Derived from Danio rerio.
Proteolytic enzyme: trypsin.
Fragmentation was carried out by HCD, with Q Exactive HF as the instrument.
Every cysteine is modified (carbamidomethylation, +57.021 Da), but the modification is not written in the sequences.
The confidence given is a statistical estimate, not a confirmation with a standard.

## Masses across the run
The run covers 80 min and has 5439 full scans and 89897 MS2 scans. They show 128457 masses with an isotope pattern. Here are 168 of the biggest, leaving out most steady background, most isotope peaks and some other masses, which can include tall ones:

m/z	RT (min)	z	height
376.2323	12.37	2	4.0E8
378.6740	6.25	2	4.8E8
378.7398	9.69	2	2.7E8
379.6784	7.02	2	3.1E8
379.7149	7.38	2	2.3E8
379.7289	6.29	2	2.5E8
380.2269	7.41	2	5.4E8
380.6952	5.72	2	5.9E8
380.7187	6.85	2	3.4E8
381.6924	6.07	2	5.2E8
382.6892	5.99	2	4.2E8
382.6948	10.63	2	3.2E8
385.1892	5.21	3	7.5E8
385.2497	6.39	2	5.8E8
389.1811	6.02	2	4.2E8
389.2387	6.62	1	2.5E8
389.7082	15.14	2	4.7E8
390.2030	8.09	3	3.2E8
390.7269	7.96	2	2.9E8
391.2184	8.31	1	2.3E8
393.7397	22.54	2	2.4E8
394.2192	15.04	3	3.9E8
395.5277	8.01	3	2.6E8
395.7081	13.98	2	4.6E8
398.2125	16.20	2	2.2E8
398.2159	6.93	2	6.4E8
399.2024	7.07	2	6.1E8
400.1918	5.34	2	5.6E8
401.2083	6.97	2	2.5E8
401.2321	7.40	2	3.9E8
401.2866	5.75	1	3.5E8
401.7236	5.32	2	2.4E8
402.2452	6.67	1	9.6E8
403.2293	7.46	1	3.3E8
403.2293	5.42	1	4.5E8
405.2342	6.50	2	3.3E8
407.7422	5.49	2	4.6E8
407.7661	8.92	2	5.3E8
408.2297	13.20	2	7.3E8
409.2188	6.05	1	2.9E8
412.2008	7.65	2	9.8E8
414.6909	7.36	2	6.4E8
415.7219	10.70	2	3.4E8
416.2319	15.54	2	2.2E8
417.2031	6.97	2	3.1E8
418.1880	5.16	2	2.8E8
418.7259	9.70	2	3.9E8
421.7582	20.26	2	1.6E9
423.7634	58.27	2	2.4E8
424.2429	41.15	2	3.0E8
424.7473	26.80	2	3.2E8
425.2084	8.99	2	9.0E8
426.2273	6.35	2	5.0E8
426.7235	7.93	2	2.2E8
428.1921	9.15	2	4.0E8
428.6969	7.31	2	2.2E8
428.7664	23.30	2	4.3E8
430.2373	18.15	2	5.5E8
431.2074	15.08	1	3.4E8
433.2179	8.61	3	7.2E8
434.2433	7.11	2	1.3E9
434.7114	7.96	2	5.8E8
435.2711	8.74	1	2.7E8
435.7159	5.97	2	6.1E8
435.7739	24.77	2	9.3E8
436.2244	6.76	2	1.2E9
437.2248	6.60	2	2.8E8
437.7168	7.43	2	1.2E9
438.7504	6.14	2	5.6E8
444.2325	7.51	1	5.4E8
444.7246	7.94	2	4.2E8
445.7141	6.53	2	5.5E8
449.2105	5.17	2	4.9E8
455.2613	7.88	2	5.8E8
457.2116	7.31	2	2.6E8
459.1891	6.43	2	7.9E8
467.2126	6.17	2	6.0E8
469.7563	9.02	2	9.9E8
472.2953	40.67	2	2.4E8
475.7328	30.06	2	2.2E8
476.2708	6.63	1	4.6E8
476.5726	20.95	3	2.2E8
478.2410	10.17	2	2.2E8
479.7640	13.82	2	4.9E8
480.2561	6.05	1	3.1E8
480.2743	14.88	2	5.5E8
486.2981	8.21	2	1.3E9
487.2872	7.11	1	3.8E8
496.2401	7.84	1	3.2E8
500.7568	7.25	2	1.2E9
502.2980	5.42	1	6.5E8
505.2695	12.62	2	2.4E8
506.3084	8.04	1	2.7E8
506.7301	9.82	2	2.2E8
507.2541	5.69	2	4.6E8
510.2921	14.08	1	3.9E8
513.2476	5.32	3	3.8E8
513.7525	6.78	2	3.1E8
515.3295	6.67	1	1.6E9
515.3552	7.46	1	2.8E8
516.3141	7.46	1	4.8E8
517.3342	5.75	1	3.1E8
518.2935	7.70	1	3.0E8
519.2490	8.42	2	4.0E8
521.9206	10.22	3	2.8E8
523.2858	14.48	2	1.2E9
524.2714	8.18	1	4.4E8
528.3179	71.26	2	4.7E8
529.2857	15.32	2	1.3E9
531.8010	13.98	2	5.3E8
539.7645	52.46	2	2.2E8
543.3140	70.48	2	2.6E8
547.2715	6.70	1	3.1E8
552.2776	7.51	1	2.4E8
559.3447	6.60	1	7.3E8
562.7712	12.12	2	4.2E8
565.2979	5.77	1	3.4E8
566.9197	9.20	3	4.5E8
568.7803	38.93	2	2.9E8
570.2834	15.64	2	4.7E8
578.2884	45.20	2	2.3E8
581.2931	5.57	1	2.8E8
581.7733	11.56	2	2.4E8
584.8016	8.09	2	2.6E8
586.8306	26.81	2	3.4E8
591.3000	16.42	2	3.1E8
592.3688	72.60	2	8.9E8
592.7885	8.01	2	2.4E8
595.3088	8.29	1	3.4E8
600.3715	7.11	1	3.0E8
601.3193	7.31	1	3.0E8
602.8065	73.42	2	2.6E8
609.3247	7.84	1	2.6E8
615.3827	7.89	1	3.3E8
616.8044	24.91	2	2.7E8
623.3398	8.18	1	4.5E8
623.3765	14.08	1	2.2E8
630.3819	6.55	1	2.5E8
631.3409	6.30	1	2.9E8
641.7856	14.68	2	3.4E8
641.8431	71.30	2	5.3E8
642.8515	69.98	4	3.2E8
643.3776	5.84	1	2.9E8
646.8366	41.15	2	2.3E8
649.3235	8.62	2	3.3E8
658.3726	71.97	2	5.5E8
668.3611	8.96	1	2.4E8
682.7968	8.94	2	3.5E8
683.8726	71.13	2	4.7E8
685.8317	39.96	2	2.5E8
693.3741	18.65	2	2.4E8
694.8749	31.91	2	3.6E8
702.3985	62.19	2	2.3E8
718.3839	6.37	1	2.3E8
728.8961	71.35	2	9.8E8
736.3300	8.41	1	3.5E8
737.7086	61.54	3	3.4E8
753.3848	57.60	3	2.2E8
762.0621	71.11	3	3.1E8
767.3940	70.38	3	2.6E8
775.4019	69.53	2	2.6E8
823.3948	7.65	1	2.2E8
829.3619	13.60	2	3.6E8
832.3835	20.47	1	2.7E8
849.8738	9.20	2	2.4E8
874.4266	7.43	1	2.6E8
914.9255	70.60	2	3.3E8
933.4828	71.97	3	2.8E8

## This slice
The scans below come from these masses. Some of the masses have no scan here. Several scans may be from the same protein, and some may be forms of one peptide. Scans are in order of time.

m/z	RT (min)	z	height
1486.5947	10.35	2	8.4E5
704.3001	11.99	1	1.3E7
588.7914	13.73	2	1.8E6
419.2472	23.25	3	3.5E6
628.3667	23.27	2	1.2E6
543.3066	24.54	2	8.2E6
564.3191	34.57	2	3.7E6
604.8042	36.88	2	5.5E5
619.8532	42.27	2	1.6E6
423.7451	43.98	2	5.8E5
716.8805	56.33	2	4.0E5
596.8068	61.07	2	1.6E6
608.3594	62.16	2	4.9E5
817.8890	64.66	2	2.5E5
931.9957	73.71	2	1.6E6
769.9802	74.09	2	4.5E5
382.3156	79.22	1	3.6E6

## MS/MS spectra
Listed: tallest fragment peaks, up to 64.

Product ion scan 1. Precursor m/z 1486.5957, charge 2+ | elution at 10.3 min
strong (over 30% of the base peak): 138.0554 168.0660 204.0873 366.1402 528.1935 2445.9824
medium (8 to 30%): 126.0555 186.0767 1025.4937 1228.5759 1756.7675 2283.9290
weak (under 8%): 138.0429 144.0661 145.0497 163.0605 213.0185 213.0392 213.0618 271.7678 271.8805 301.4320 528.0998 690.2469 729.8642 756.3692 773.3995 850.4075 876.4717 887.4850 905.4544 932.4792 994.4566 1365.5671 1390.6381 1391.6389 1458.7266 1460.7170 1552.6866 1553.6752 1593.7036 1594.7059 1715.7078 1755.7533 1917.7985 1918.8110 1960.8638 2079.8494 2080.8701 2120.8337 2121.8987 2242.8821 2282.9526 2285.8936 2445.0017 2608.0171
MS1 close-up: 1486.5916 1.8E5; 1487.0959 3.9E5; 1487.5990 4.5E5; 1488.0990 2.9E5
Fragment assignments: none
Best candidate: not identified

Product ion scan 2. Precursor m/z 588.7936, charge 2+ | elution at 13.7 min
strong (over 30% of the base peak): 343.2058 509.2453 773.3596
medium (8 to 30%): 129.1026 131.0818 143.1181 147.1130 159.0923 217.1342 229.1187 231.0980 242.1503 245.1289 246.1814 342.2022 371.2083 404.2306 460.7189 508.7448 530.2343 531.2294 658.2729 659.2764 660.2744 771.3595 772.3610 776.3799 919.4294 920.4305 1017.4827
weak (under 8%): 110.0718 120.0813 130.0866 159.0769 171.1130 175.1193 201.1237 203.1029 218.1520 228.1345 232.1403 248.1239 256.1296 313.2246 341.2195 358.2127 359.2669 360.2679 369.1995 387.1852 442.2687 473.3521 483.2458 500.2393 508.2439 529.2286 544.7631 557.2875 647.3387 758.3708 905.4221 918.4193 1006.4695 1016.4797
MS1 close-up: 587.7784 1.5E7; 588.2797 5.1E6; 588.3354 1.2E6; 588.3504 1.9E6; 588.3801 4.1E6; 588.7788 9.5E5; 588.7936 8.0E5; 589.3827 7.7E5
Fragment assignments:
  129.1026 y1-H2O
  130.0866 y1-NH3
  143.1181 a2
  147.1130 y1
  171.1130 b2
  246.1814 y2
  647.3387 y6
  758.3708 y7-H2O
  776.3799 y7
  905.4221 y8
  1006.4695 y9
Best candidate: GLTEEESNAVK
Confidence: 90%
From: Transmembrane protein 120A-like isoform X1 (tmem120ab, A0AC58HAS0)
Looks chimeric with: SAPFIECHGR [z=2] - b2 159.0769, y1 175.1193, y2 232.1403, b3 256.1296, y3 369.1995, y4 529.2286, y5 658.2729, y6 771.3595

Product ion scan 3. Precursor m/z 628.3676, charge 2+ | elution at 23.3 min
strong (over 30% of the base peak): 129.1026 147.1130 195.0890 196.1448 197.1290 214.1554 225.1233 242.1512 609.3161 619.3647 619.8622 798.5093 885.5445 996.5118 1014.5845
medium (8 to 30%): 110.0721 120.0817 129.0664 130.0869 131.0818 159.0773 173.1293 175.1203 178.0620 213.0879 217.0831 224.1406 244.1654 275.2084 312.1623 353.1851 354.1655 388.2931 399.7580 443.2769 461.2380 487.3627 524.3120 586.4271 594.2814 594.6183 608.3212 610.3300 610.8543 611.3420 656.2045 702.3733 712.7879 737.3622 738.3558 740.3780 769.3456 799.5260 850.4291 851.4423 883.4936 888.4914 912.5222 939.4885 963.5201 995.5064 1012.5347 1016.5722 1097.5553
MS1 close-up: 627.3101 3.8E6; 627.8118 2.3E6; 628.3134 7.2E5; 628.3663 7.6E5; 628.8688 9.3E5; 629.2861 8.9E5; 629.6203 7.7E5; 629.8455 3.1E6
Fragment assignments:
  129.1026 y1-H2O
  130.0869 y1-NH3
  147.1130 y1
  213.0879 int PD
  214.1554 a2
  217.0831 int ES
  224.1406 b2-H2O
  225.1233 b2-NH3
  242.1512 b2
  275.2084 y2
  353.1851 b3-H2O
  354.1655 b3-NH3
  388.2931 y3
  399.7580 y7^2
  443.2769 y8^2
  487.3627 y4
  524.3120 int PDVVL
  586.4271 y5
  619.3647 parent-H2O^2
  619.8622 parent-NH3^2
  798.5093 y7
  850.4291 b8-H2O
  885.5445 y8
  963.5201 b9-H2O
  1014.5845 y9
Best candidate: QIESPDVVLKK
Confidence: 99%
From: Apolipoprotein Bb, tandem duplicate 1 isoform X1 (apobb.1, A0A8M2B7H0)

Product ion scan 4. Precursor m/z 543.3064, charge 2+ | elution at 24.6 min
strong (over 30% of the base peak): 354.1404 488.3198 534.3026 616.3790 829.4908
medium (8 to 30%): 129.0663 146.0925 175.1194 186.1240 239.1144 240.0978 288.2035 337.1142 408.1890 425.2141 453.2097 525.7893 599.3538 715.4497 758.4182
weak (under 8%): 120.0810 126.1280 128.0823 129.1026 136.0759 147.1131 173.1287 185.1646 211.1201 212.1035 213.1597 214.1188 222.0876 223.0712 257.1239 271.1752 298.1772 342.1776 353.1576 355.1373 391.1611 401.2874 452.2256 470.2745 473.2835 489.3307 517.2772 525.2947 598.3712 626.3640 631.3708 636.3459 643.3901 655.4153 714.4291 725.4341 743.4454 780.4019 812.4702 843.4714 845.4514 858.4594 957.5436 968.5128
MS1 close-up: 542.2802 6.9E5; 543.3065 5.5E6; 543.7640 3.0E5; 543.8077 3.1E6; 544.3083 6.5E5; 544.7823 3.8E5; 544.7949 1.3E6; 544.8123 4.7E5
Fragment assignments:
  175.1194 y1
  186.1240 int NV-CO
  214.1188 int NV
  239.1144 b2-H2O
  240.0978 b2-NH3
  257.1239 b2
  271.1752 y2-NH3
  288.2035 y2
  342.1776 int QNV
  353.1576 b3-H2O
  354.1404 b3-NH3
  401.2874 y3
  452.2256 b4-H2O
  453.2097 b4-NH3
  470.2745 y8-H2O^2
  488.3198 y4
  534.3026 parent-H2O^2
  598.3712 y5-H2O
  599.3538 y5-NH3
  616.3790 y5
  715.4497 y6
  780.4019 b7-H2O
  812.4702 y7-NH3
  829.4908 y7
  957.5436 y8
Best candidate: QQNVQSILR
Confidence: 99%
From: Apolipoprotein Bb, tandem duplicate 1 isoform X1 (apobb.1, A0A8M2B7H0)

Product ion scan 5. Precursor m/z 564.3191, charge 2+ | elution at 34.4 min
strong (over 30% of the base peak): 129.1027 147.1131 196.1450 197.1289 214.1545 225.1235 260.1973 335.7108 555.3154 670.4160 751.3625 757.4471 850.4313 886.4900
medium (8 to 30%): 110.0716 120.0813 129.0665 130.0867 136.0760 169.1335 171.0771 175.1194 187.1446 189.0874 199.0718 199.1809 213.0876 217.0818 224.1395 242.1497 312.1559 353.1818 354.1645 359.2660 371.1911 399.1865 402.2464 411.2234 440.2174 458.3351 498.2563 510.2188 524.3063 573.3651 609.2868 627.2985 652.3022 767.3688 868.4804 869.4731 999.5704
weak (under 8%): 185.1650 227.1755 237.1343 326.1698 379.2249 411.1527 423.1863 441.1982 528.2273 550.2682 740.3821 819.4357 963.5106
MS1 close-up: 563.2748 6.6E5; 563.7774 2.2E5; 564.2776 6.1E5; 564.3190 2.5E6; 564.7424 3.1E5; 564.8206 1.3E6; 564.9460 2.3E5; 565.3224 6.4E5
Relative to scan 3, the neutral mass is about 128.10 Da lighter. The peaks in common include scan 3's b2 and y1. Moved by the same mass, divided by the ion's charge: that scan's y3 to 260.1973 (y2 here), y4 to 359.2660 (y3 here), y5 to 458.3351 (y4 here), y7 to 670.4160 (y6 here), y7^2 to 335.7108 (y6^2 here).
Fragment assignments:
  129.1027 y1-H2O
  130.0867 y1-NH3
  147.1131 y1
  189.0874 int ES-CO
  199.0718 int ES-H2O
  213.0876 int PD
  214.1545 a2
  217.0818 int ES
  224.1395 b2-H2O
  225.1235 b2-NH3
  242.1497 b2
  260.1973 y2
  312.1559 int PDV
  335.7108 y6^2
  353.1818 b3-H2O
  354.1645 b3-NH3
  359.2660 y3
  371.1911 b3
  379.2249 y7^2
  399.1865 int SPDV
  411.2234 int PDVV
  440.2174 b4-H2O
  441.1982 b4-NH3
  458.3351 y4
  524.3063 int PDVVL
  555.3154 parent-H2O^2
  573.3651 y5
  670.4160 y6
  751.3625 b7-H2O
  757.4471 y7
  850.4313 b8-H2O
  868.4804 y8-H2O
  886.4900 y8
  963.5106 b9-H2O
  999.5704 y9
Best candidate: QIESPDVVLK
Confidence: 99%
From: Apolipoprotein Bb, tandem duplicate 1 isoform X1 (apobb.1, A0A8M2B7H0)

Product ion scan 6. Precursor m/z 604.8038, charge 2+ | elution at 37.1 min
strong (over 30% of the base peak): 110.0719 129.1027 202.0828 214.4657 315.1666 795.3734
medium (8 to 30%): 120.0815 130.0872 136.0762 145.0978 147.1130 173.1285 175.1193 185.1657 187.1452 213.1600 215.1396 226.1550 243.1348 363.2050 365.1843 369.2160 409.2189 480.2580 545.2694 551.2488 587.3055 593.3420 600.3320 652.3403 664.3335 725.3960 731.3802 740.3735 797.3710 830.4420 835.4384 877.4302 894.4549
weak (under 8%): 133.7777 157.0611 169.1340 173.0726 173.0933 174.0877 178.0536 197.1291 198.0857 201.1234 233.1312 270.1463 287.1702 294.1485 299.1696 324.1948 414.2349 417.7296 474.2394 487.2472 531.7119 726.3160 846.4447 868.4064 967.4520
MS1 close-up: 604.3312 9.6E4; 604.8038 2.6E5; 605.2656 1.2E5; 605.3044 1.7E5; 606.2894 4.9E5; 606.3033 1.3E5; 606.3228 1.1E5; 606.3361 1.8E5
Fragment assignments:
  129.1027 y1-H2O
  130.0872 y1-NH3
  147.1130 y1
  174.0877 a2
  202.0828 b2
  287.1702 a3
  294.1485 y2
  315.1666 b3
  365.1843 y3
  414.2349 b4
  551.2488 y5
  600.3320 y6-CH4SO
  664.3335 y6
  731.3802 y7-CH4SO
  795.3734 y7
  830.4420 y8-CH4SO
Best candidate: SNLVMIADAM(ox)K
Confidence: 99%
From: Apolipoprotein Bb, tandem duplicate 1 isoform X1 (apobb.1, A0A8M2B7H0)

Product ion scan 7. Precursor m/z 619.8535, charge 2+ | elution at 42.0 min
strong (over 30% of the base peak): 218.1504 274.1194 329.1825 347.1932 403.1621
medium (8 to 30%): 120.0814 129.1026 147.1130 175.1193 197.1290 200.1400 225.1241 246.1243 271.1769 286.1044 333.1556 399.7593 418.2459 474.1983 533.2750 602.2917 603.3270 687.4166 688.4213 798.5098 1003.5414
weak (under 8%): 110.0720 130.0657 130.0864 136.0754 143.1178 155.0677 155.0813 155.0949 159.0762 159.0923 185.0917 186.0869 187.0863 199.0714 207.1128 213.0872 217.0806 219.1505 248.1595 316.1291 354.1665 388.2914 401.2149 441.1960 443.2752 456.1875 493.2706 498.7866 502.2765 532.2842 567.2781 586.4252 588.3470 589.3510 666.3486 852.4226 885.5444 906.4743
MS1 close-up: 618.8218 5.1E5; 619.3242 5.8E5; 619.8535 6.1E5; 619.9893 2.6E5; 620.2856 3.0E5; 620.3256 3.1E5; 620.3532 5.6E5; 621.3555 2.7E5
Against scan 3, the neutral mass is about 17.03 Da lighter. The peaks in common include that scan's y1, y3, y5, y7, y7^2, y8 and y8^2. Shifted by that mass: that scan's b2 to 225.1241.
Fragment assignments:
  129.1026 y1-H2O
  130.0864 y1-NH3
  147.1130 y1
  197.1290 a2
  207.1128 b2-H2O
  225.1241 b2
  354.1665 b3
  388.2914 y3
  399.7593 y7^2
  441.1960 b4
  443.2752 y8^2
  498.7866 y9-H2O^2
  586.4252 y5
  798.5098 y7
  885.5444 y8
Best candidate: (pyro)-QIESPDVVLKK
Confidence: 90%
From: Apolipoprotein Bb, tandem duplicate 1 isoform X1 (apobb.1, A0A8M2B7H0)

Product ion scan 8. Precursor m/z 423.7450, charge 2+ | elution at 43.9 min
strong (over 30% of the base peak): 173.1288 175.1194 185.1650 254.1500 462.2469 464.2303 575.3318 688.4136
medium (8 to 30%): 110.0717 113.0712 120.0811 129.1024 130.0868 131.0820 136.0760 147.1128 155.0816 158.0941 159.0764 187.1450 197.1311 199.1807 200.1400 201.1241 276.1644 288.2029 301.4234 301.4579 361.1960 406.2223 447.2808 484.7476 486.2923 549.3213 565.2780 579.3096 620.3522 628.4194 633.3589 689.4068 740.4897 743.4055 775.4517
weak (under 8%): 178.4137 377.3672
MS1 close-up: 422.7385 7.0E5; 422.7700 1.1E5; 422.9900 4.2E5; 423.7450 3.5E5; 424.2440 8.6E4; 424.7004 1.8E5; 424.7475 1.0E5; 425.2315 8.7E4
Fragment assignments:
  131.0820 a2
  158.0941 y1-NH3
  159.0764 b2
  173.1288 int SL-CO
  175.1194 y1
  201.1241 int SL
  254.1500 b3-H2O
  361.1960 y2
  462.2469 y3
  486.2923 b5
  575.3318 y4
  688.4136 y5
  775.4517 y6
Best candidate: ASLITWR
Confidence: 99%
From: Intercellular adhesion molecule 1 isoform X1 (icam3, A0A8M1RDF3)

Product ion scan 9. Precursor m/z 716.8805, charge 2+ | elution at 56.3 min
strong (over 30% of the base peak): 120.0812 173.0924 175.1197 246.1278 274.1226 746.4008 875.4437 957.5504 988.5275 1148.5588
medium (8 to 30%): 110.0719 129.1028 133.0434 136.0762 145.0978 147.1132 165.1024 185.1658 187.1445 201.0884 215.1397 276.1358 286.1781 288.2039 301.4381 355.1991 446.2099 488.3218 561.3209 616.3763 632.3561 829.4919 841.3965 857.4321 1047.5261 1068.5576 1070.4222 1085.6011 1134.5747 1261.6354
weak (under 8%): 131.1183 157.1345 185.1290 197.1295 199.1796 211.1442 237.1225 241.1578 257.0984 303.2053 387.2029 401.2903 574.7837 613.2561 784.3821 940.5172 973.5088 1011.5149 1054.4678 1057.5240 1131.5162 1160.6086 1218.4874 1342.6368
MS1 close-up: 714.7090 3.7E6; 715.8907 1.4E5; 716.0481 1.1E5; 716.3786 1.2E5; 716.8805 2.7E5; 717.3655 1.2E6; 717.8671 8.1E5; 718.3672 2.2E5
Compared with scan 4, the neutral mass is about 347.15 Da heavier. The peaks in common include scan 4's y1, y2, y3, y4, y5, y7 and y8.
Fragment assignments:
  120.0812 imm F
  173.0924 a2
  175.1197 y1
  201.0884 b2
  288.2039 y2
  401.2903 y3
  488.3218 y4
  616.3763 y5
  829.4919 y7
  940.5172 y8-NH3
  957.5504 y8
  1085.6011 y9
Best candidate: AEFQQNVQSILR
Confidence: 99%
From: Apolipoprotein Bb, tandem duplicate 1 isoform X1 (apobb.1, A0A8M2B7H0)

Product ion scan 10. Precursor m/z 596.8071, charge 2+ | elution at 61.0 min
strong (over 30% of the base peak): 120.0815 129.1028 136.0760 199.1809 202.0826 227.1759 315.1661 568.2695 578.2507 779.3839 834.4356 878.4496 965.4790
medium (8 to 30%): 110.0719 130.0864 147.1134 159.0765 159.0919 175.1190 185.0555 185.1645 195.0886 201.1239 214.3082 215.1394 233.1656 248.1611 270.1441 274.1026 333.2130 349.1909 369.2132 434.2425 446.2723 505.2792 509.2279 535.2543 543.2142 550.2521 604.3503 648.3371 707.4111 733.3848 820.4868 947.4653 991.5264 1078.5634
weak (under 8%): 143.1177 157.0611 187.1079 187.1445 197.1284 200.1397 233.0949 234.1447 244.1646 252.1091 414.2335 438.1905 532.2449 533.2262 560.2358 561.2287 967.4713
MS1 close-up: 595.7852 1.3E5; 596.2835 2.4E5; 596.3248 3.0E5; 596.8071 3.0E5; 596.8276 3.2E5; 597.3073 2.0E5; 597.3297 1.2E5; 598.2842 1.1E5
Compared with scan 6, this peptide measures about 15.99 Da lighter. Shared peaks include that scan's b2, b3, b4 and y1. Moved by the same mass: that scan's y3 to 349.1909, y5 to 535.2543, y6 to 648.3371, y7 to 779.3839.
Fragment assignments:
  129.1028 y1-H2O
  130.0864 y1-NH3
  147.1134 y1
  185.0555 b2-NH3
  202.0826 b2
  315.1661 b3
  349.1909 y3
  414.2335 b4
  535.2543 y5
  648.3371 y6
  779.3839 y7
  878.4496 y8
  991.5264 y9
Best candidate: SNLVMIADAMK
Confidence: 99%
From: Apolipoprotein Bb, tandem duplicate 1 isoform X1 (apobb.1, A0A8M2B7H0)
Looks chimeric with: LLMTEVAWTK [z=2] - b2 227.1759, y2 248.1611, y3 434.2425, y4 505.2792, y6 733.3848, y7 834.4356, y8 965.4790, y9 1078.5634

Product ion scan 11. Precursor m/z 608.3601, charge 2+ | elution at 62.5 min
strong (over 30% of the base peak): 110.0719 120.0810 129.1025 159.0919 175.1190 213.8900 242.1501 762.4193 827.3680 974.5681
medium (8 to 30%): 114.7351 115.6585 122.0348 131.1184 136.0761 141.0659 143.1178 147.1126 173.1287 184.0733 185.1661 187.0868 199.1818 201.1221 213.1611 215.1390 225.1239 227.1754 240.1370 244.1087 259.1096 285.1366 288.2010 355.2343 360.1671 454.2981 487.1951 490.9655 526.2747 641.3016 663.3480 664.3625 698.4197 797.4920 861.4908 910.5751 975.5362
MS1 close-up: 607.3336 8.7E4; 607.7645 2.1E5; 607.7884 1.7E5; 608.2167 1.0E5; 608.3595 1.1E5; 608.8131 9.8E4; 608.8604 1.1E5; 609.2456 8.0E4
Fragment assignments:
  175.1190 y1
  225.1239 b2-NH3
  242.1501 b2
  288.2010 y2
  355.2343 b3
  454.2981 b4
  663.3480 y5
  698.4197 y6-CH4SO
  762.4193 y6
  797.4920 y7-CH4SO
  861.4908 y7
  910.5751 y8-CH4SO
  974.5681 y8
Best candidate: IQLVVVEM(ox)LR
Confidence: 99%
From: Apolipoprotein Bb, tandem duplicate 1 isoform X1 (apobb.1, A0A8M2B7H0)

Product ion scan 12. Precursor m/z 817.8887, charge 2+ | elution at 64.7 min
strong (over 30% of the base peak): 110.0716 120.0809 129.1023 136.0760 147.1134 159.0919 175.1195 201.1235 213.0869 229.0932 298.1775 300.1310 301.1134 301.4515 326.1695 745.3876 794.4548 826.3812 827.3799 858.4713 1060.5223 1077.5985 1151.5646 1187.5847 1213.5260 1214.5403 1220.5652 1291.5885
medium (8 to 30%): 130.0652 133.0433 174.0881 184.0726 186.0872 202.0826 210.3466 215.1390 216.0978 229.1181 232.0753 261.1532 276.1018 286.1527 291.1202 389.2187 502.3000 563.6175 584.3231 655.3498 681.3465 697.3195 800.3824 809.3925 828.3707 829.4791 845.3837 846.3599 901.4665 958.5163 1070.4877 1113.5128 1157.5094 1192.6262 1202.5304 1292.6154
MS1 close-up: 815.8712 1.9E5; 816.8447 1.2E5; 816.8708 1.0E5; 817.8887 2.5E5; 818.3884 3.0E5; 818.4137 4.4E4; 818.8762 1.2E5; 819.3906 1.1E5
Fragment assignments:
  133.0433 imm C(cam)
  175.1195 y1
  213.0869 b2-H2O
  326.1695 b3-H2O
  389.2187 y3
  502.3000 y4
  745.3876 y6
  858.4713 y7
  1060.5223 y9
  1220.5652 y10
  1291.5885 y11
Best candidate: ETLACSDIQDIVDR
Confidence: 99%
From: Vacuolar protein sorting-associated protein 52 homolog (vps52, A0A0R4IY52)

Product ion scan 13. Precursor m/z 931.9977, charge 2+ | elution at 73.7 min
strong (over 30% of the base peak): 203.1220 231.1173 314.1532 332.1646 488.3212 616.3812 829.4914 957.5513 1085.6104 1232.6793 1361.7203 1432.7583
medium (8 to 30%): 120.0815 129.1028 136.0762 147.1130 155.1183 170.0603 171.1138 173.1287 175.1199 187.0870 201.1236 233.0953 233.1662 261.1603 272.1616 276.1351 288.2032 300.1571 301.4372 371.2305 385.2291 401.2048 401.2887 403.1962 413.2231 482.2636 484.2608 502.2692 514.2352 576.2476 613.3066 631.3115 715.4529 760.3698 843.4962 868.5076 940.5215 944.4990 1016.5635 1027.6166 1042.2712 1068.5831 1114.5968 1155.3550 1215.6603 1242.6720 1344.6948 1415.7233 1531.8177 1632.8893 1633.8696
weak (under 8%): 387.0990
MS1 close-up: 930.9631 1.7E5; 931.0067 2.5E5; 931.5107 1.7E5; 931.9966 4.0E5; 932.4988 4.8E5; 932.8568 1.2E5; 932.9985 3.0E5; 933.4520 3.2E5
Relative to scan 9, this peptide measures about 430.23 Da heavier. Recurring here: that scan's y1, y2, y3, y4, y5, y7, y8 and y9. Moved by the same mass: that scan's b2 to 631.3115 (b6 here).
Fragment assignments:
  120.0815 imm F
  171.1138 int VA
  173.1287 int TV-CO
  175.1199 y1
  201.1236 int TV
  203.1220 a2
  231.1173 b2
  233.0953 int MT
  272.1616 int TVA
  276.1351 int FQ
  288.2032 y2
  300.1571 int VAE
  314.1532 b3-H2O
  332.1646 b3
  401.2048 int TVAE
  401.2887 y3
  413.2231 b4-H2O
  484.2608 b5-H2O
  488.3212 y4
  502.2692 b5
  613.3066 b6-H2O
  616.3812 y5
  631.3115 b6
  715.4529 y6
  760.3698 b7-H2O
  829.4914 y7
  940.5215 y8-NH3
  957.5513 y8
  1068.5831 y9-NH3
  1085.6104 y9
  1215.6603 y10-NH3
  1232.6793 y10
  1344.6948 y11-NH3
  1361.7203 y11
  1415.7233 y12-NH3
  1432.7583 y12
  1531.8177 y13
  1632.8893 y14
Best candidate: VMTVAEFQQNVQSILR
Confidence: 99%
From: Apolipoprotein Bb, tandem duplicate 1 isoform X1 (apobb.1, A0A8M2B7H0)

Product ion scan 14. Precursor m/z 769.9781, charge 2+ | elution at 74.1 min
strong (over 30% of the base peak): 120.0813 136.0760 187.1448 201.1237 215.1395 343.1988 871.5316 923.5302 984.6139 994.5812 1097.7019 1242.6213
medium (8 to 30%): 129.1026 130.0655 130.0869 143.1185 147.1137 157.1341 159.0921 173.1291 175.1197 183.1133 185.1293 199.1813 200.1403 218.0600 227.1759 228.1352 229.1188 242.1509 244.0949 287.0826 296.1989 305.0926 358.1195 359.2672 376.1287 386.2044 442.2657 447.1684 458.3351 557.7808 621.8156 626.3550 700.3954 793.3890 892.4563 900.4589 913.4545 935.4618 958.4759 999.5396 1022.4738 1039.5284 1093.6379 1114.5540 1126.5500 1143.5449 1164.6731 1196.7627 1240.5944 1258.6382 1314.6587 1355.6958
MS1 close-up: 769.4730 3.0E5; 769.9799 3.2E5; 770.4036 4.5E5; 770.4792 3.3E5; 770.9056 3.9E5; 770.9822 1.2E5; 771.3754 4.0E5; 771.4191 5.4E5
Fragment assignments:
  129.1026 y1-H2O
  130.0869 y1-NH3
  147.1137 y1
  187.1448 a2
  215.1395 b2
  343.1988 b3
  359.2672 y3
  442.2657 b4
  458.3351 y4
  871.5316 y8
  984.6139 y9
  1097.7019 y10
  1196.7627 y11
Best candidate: TIQVLIDNAIVLVK
Confidence: 99%
From: Apolipoprotein Bb, tandem duplicate 1 isoform X1 (apobb.1, A0A8M2B7H0)

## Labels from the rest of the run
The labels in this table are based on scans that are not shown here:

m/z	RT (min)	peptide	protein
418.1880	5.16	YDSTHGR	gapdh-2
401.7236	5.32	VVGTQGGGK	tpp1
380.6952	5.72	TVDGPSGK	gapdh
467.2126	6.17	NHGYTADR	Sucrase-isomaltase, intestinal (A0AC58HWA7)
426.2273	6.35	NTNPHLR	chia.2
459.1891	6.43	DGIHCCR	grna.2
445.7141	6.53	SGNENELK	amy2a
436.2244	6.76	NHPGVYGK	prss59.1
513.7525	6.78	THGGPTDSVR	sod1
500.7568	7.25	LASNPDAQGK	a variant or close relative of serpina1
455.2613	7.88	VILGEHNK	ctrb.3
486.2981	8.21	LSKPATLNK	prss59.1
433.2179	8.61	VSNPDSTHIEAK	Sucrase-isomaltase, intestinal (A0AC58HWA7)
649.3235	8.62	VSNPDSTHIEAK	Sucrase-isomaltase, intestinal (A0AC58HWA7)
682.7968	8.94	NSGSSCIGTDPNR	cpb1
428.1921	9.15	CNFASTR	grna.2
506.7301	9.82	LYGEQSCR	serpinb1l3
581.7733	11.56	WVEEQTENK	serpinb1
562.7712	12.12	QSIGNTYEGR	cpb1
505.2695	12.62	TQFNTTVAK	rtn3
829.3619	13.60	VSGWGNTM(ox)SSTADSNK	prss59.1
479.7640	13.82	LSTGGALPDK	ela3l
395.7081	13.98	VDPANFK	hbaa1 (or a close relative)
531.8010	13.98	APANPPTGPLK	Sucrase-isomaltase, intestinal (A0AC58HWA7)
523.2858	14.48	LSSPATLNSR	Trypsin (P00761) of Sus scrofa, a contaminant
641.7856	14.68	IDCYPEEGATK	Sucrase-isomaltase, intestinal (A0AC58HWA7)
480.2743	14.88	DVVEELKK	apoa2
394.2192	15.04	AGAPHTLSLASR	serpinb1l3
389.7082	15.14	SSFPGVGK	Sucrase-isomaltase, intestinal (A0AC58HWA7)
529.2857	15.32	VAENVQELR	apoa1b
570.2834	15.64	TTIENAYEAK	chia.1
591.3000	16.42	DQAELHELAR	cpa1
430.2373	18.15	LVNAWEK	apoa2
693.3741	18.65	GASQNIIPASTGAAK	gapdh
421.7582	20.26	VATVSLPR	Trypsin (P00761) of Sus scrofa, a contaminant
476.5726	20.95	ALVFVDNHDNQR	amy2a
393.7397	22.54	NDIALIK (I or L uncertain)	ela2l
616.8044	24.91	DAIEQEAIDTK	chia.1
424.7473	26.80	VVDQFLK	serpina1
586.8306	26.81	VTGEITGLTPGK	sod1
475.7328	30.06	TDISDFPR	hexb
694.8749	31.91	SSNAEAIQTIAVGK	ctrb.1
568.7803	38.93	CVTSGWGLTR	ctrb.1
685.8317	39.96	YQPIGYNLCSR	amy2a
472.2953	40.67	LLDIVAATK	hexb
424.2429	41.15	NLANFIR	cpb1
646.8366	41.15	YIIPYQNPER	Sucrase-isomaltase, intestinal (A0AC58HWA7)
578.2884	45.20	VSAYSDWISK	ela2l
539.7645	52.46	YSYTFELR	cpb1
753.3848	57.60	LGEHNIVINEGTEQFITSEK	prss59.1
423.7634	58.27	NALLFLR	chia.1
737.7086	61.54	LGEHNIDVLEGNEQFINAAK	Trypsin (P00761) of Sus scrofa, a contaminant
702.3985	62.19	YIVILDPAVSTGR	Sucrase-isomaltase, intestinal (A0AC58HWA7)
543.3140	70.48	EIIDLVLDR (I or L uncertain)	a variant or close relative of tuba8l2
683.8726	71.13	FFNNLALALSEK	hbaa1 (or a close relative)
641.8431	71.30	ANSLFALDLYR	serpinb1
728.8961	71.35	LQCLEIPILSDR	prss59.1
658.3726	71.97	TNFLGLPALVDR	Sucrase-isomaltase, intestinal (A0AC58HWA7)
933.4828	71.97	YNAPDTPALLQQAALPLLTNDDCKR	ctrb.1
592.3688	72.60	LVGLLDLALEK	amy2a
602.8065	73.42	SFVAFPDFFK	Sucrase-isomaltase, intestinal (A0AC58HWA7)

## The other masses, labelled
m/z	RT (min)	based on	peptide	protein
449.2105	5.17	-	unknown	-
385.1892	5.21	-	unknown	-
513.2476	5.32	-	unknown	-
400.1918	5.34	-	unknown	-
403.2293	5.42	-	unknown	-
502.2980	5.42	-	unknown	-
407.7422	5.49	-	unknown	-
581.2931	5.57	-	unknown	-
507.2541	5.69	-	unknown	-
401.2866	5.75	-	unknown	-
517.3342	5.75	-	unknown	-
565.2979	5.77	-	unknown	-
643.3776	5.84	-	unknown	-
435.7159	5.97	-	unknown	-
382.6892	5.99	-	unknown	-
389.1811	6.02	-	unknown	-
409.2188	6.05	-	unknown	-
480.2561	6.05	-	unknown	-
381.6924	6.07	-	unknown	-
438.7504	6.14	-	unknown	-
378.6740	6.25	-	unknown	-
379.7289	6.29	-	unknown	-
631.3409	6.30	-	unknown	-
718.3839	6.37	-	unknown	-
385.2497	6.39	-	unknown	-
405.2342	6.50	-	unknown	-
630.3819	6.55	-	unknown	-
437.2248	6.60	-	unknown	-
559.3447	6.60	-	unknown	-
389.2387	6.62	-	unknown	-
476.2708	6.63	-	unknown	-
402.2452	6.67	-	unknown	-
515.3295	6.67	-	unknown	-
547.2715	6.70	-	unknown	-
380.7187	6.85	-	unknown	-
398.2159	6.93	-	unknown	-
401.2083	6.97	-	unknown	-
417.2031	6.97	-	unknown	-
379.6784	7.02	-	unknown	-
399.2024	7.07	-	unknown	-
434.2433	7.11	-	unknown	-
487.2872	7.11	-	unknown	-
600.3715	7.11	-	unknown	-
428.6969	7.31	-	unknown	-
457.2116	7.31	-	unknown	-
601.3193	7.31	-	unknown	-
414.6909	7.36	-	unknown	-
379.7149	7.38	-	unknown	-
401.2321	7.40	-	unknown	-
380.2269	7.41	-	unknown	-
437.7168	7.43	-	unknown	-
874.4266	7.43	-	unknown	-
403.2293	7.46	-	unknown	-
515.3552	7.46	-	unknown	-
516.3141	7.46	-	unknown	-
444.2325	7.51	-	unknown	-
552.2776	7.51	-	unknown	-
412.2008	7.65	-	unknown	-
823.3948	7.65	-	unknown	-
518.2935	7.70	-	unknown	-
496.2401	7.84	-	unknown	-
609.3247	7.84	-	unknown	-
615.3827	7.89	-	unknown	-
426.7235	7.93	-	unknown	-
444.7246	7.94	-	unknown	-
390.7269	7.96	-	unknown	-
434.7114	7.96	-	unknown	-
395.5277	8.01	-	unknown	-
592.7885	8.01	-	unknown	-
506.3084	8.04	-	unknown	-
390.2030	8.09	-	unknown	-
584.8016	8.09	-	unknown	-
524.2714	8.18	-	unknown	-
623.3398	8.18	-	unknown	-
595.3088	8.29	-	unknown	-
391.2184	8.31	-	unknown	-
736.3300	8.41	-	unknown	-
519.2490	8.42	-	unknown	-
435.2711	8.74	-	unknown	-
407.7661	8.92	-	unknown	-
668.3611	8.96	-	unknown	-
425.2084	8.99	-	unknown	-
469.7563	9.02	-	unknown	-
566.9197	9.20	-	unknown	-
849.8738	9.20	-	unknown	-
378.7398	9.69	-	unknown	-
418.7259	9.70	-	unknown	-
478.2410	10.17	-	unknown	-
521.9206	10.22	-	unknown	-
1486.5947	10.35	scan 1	unknown	-
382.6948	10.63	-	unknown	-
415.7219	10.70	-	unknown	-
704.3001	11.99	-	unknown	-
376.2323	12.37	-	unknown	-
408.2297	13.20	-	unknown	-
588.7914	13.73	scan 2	GLTEEESNAVK	tmem120ab
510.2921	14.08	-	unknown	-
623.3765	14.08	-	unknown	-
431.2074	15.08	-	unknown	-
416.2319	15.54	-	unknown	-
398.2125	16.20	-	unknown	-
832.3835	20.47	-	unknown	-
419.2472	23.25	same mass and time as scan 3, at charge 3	QIESPDVVLKK	apobb.1
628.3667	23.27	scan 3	QIESPDVVLKK	apobb.1
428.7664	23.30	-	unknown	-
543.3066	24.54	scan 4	QQNVQSILR	apobb.1
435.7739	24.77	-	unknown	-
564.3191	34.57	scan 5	QIESPDVVLK	apobb.1
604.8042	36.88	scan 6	SNLVMIADAM(ox)K	apobb.1
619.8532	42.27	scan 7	(pyro)-QIESPDVVLKK	apobb.1
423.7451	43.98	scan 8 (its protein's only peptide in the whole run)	ASLITWR	icam3 (rests on one peptide)
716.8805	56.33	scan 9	AEFQQNVQSILR	apobb.1
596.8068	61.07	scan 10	SNLVMIADAMK	apobb.1
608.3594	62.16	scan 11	IQLVVVEM(ox)LR	apobb.1
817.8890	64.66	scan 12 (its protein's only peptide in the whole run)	ETLACSDIQDIVDR	vps52 (rests on one peptide)
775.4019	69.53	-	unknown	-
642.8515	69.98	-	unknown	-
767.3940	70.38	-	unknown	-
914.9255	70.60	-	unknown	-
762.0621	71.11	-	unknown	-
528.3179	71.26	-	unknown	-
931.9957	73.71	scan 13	VMTVAEFQQNVQSILR	apobb.1
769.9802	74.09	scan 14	TIQVLIDNAIVLVK	apobb.1
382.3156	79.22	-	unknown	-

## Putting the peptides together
- Scans 3, 4, 5, 6, 7, 9, 10, 11, 13 and 14: 8 peptides of Apolipoprotein Bb, tandem duplicate 1 isoform X1 (apobb.1, A0A8M2B7H0). These scans cover residues 3541-3554, 3576-3585 and 3614-3651 of its 3739 residues.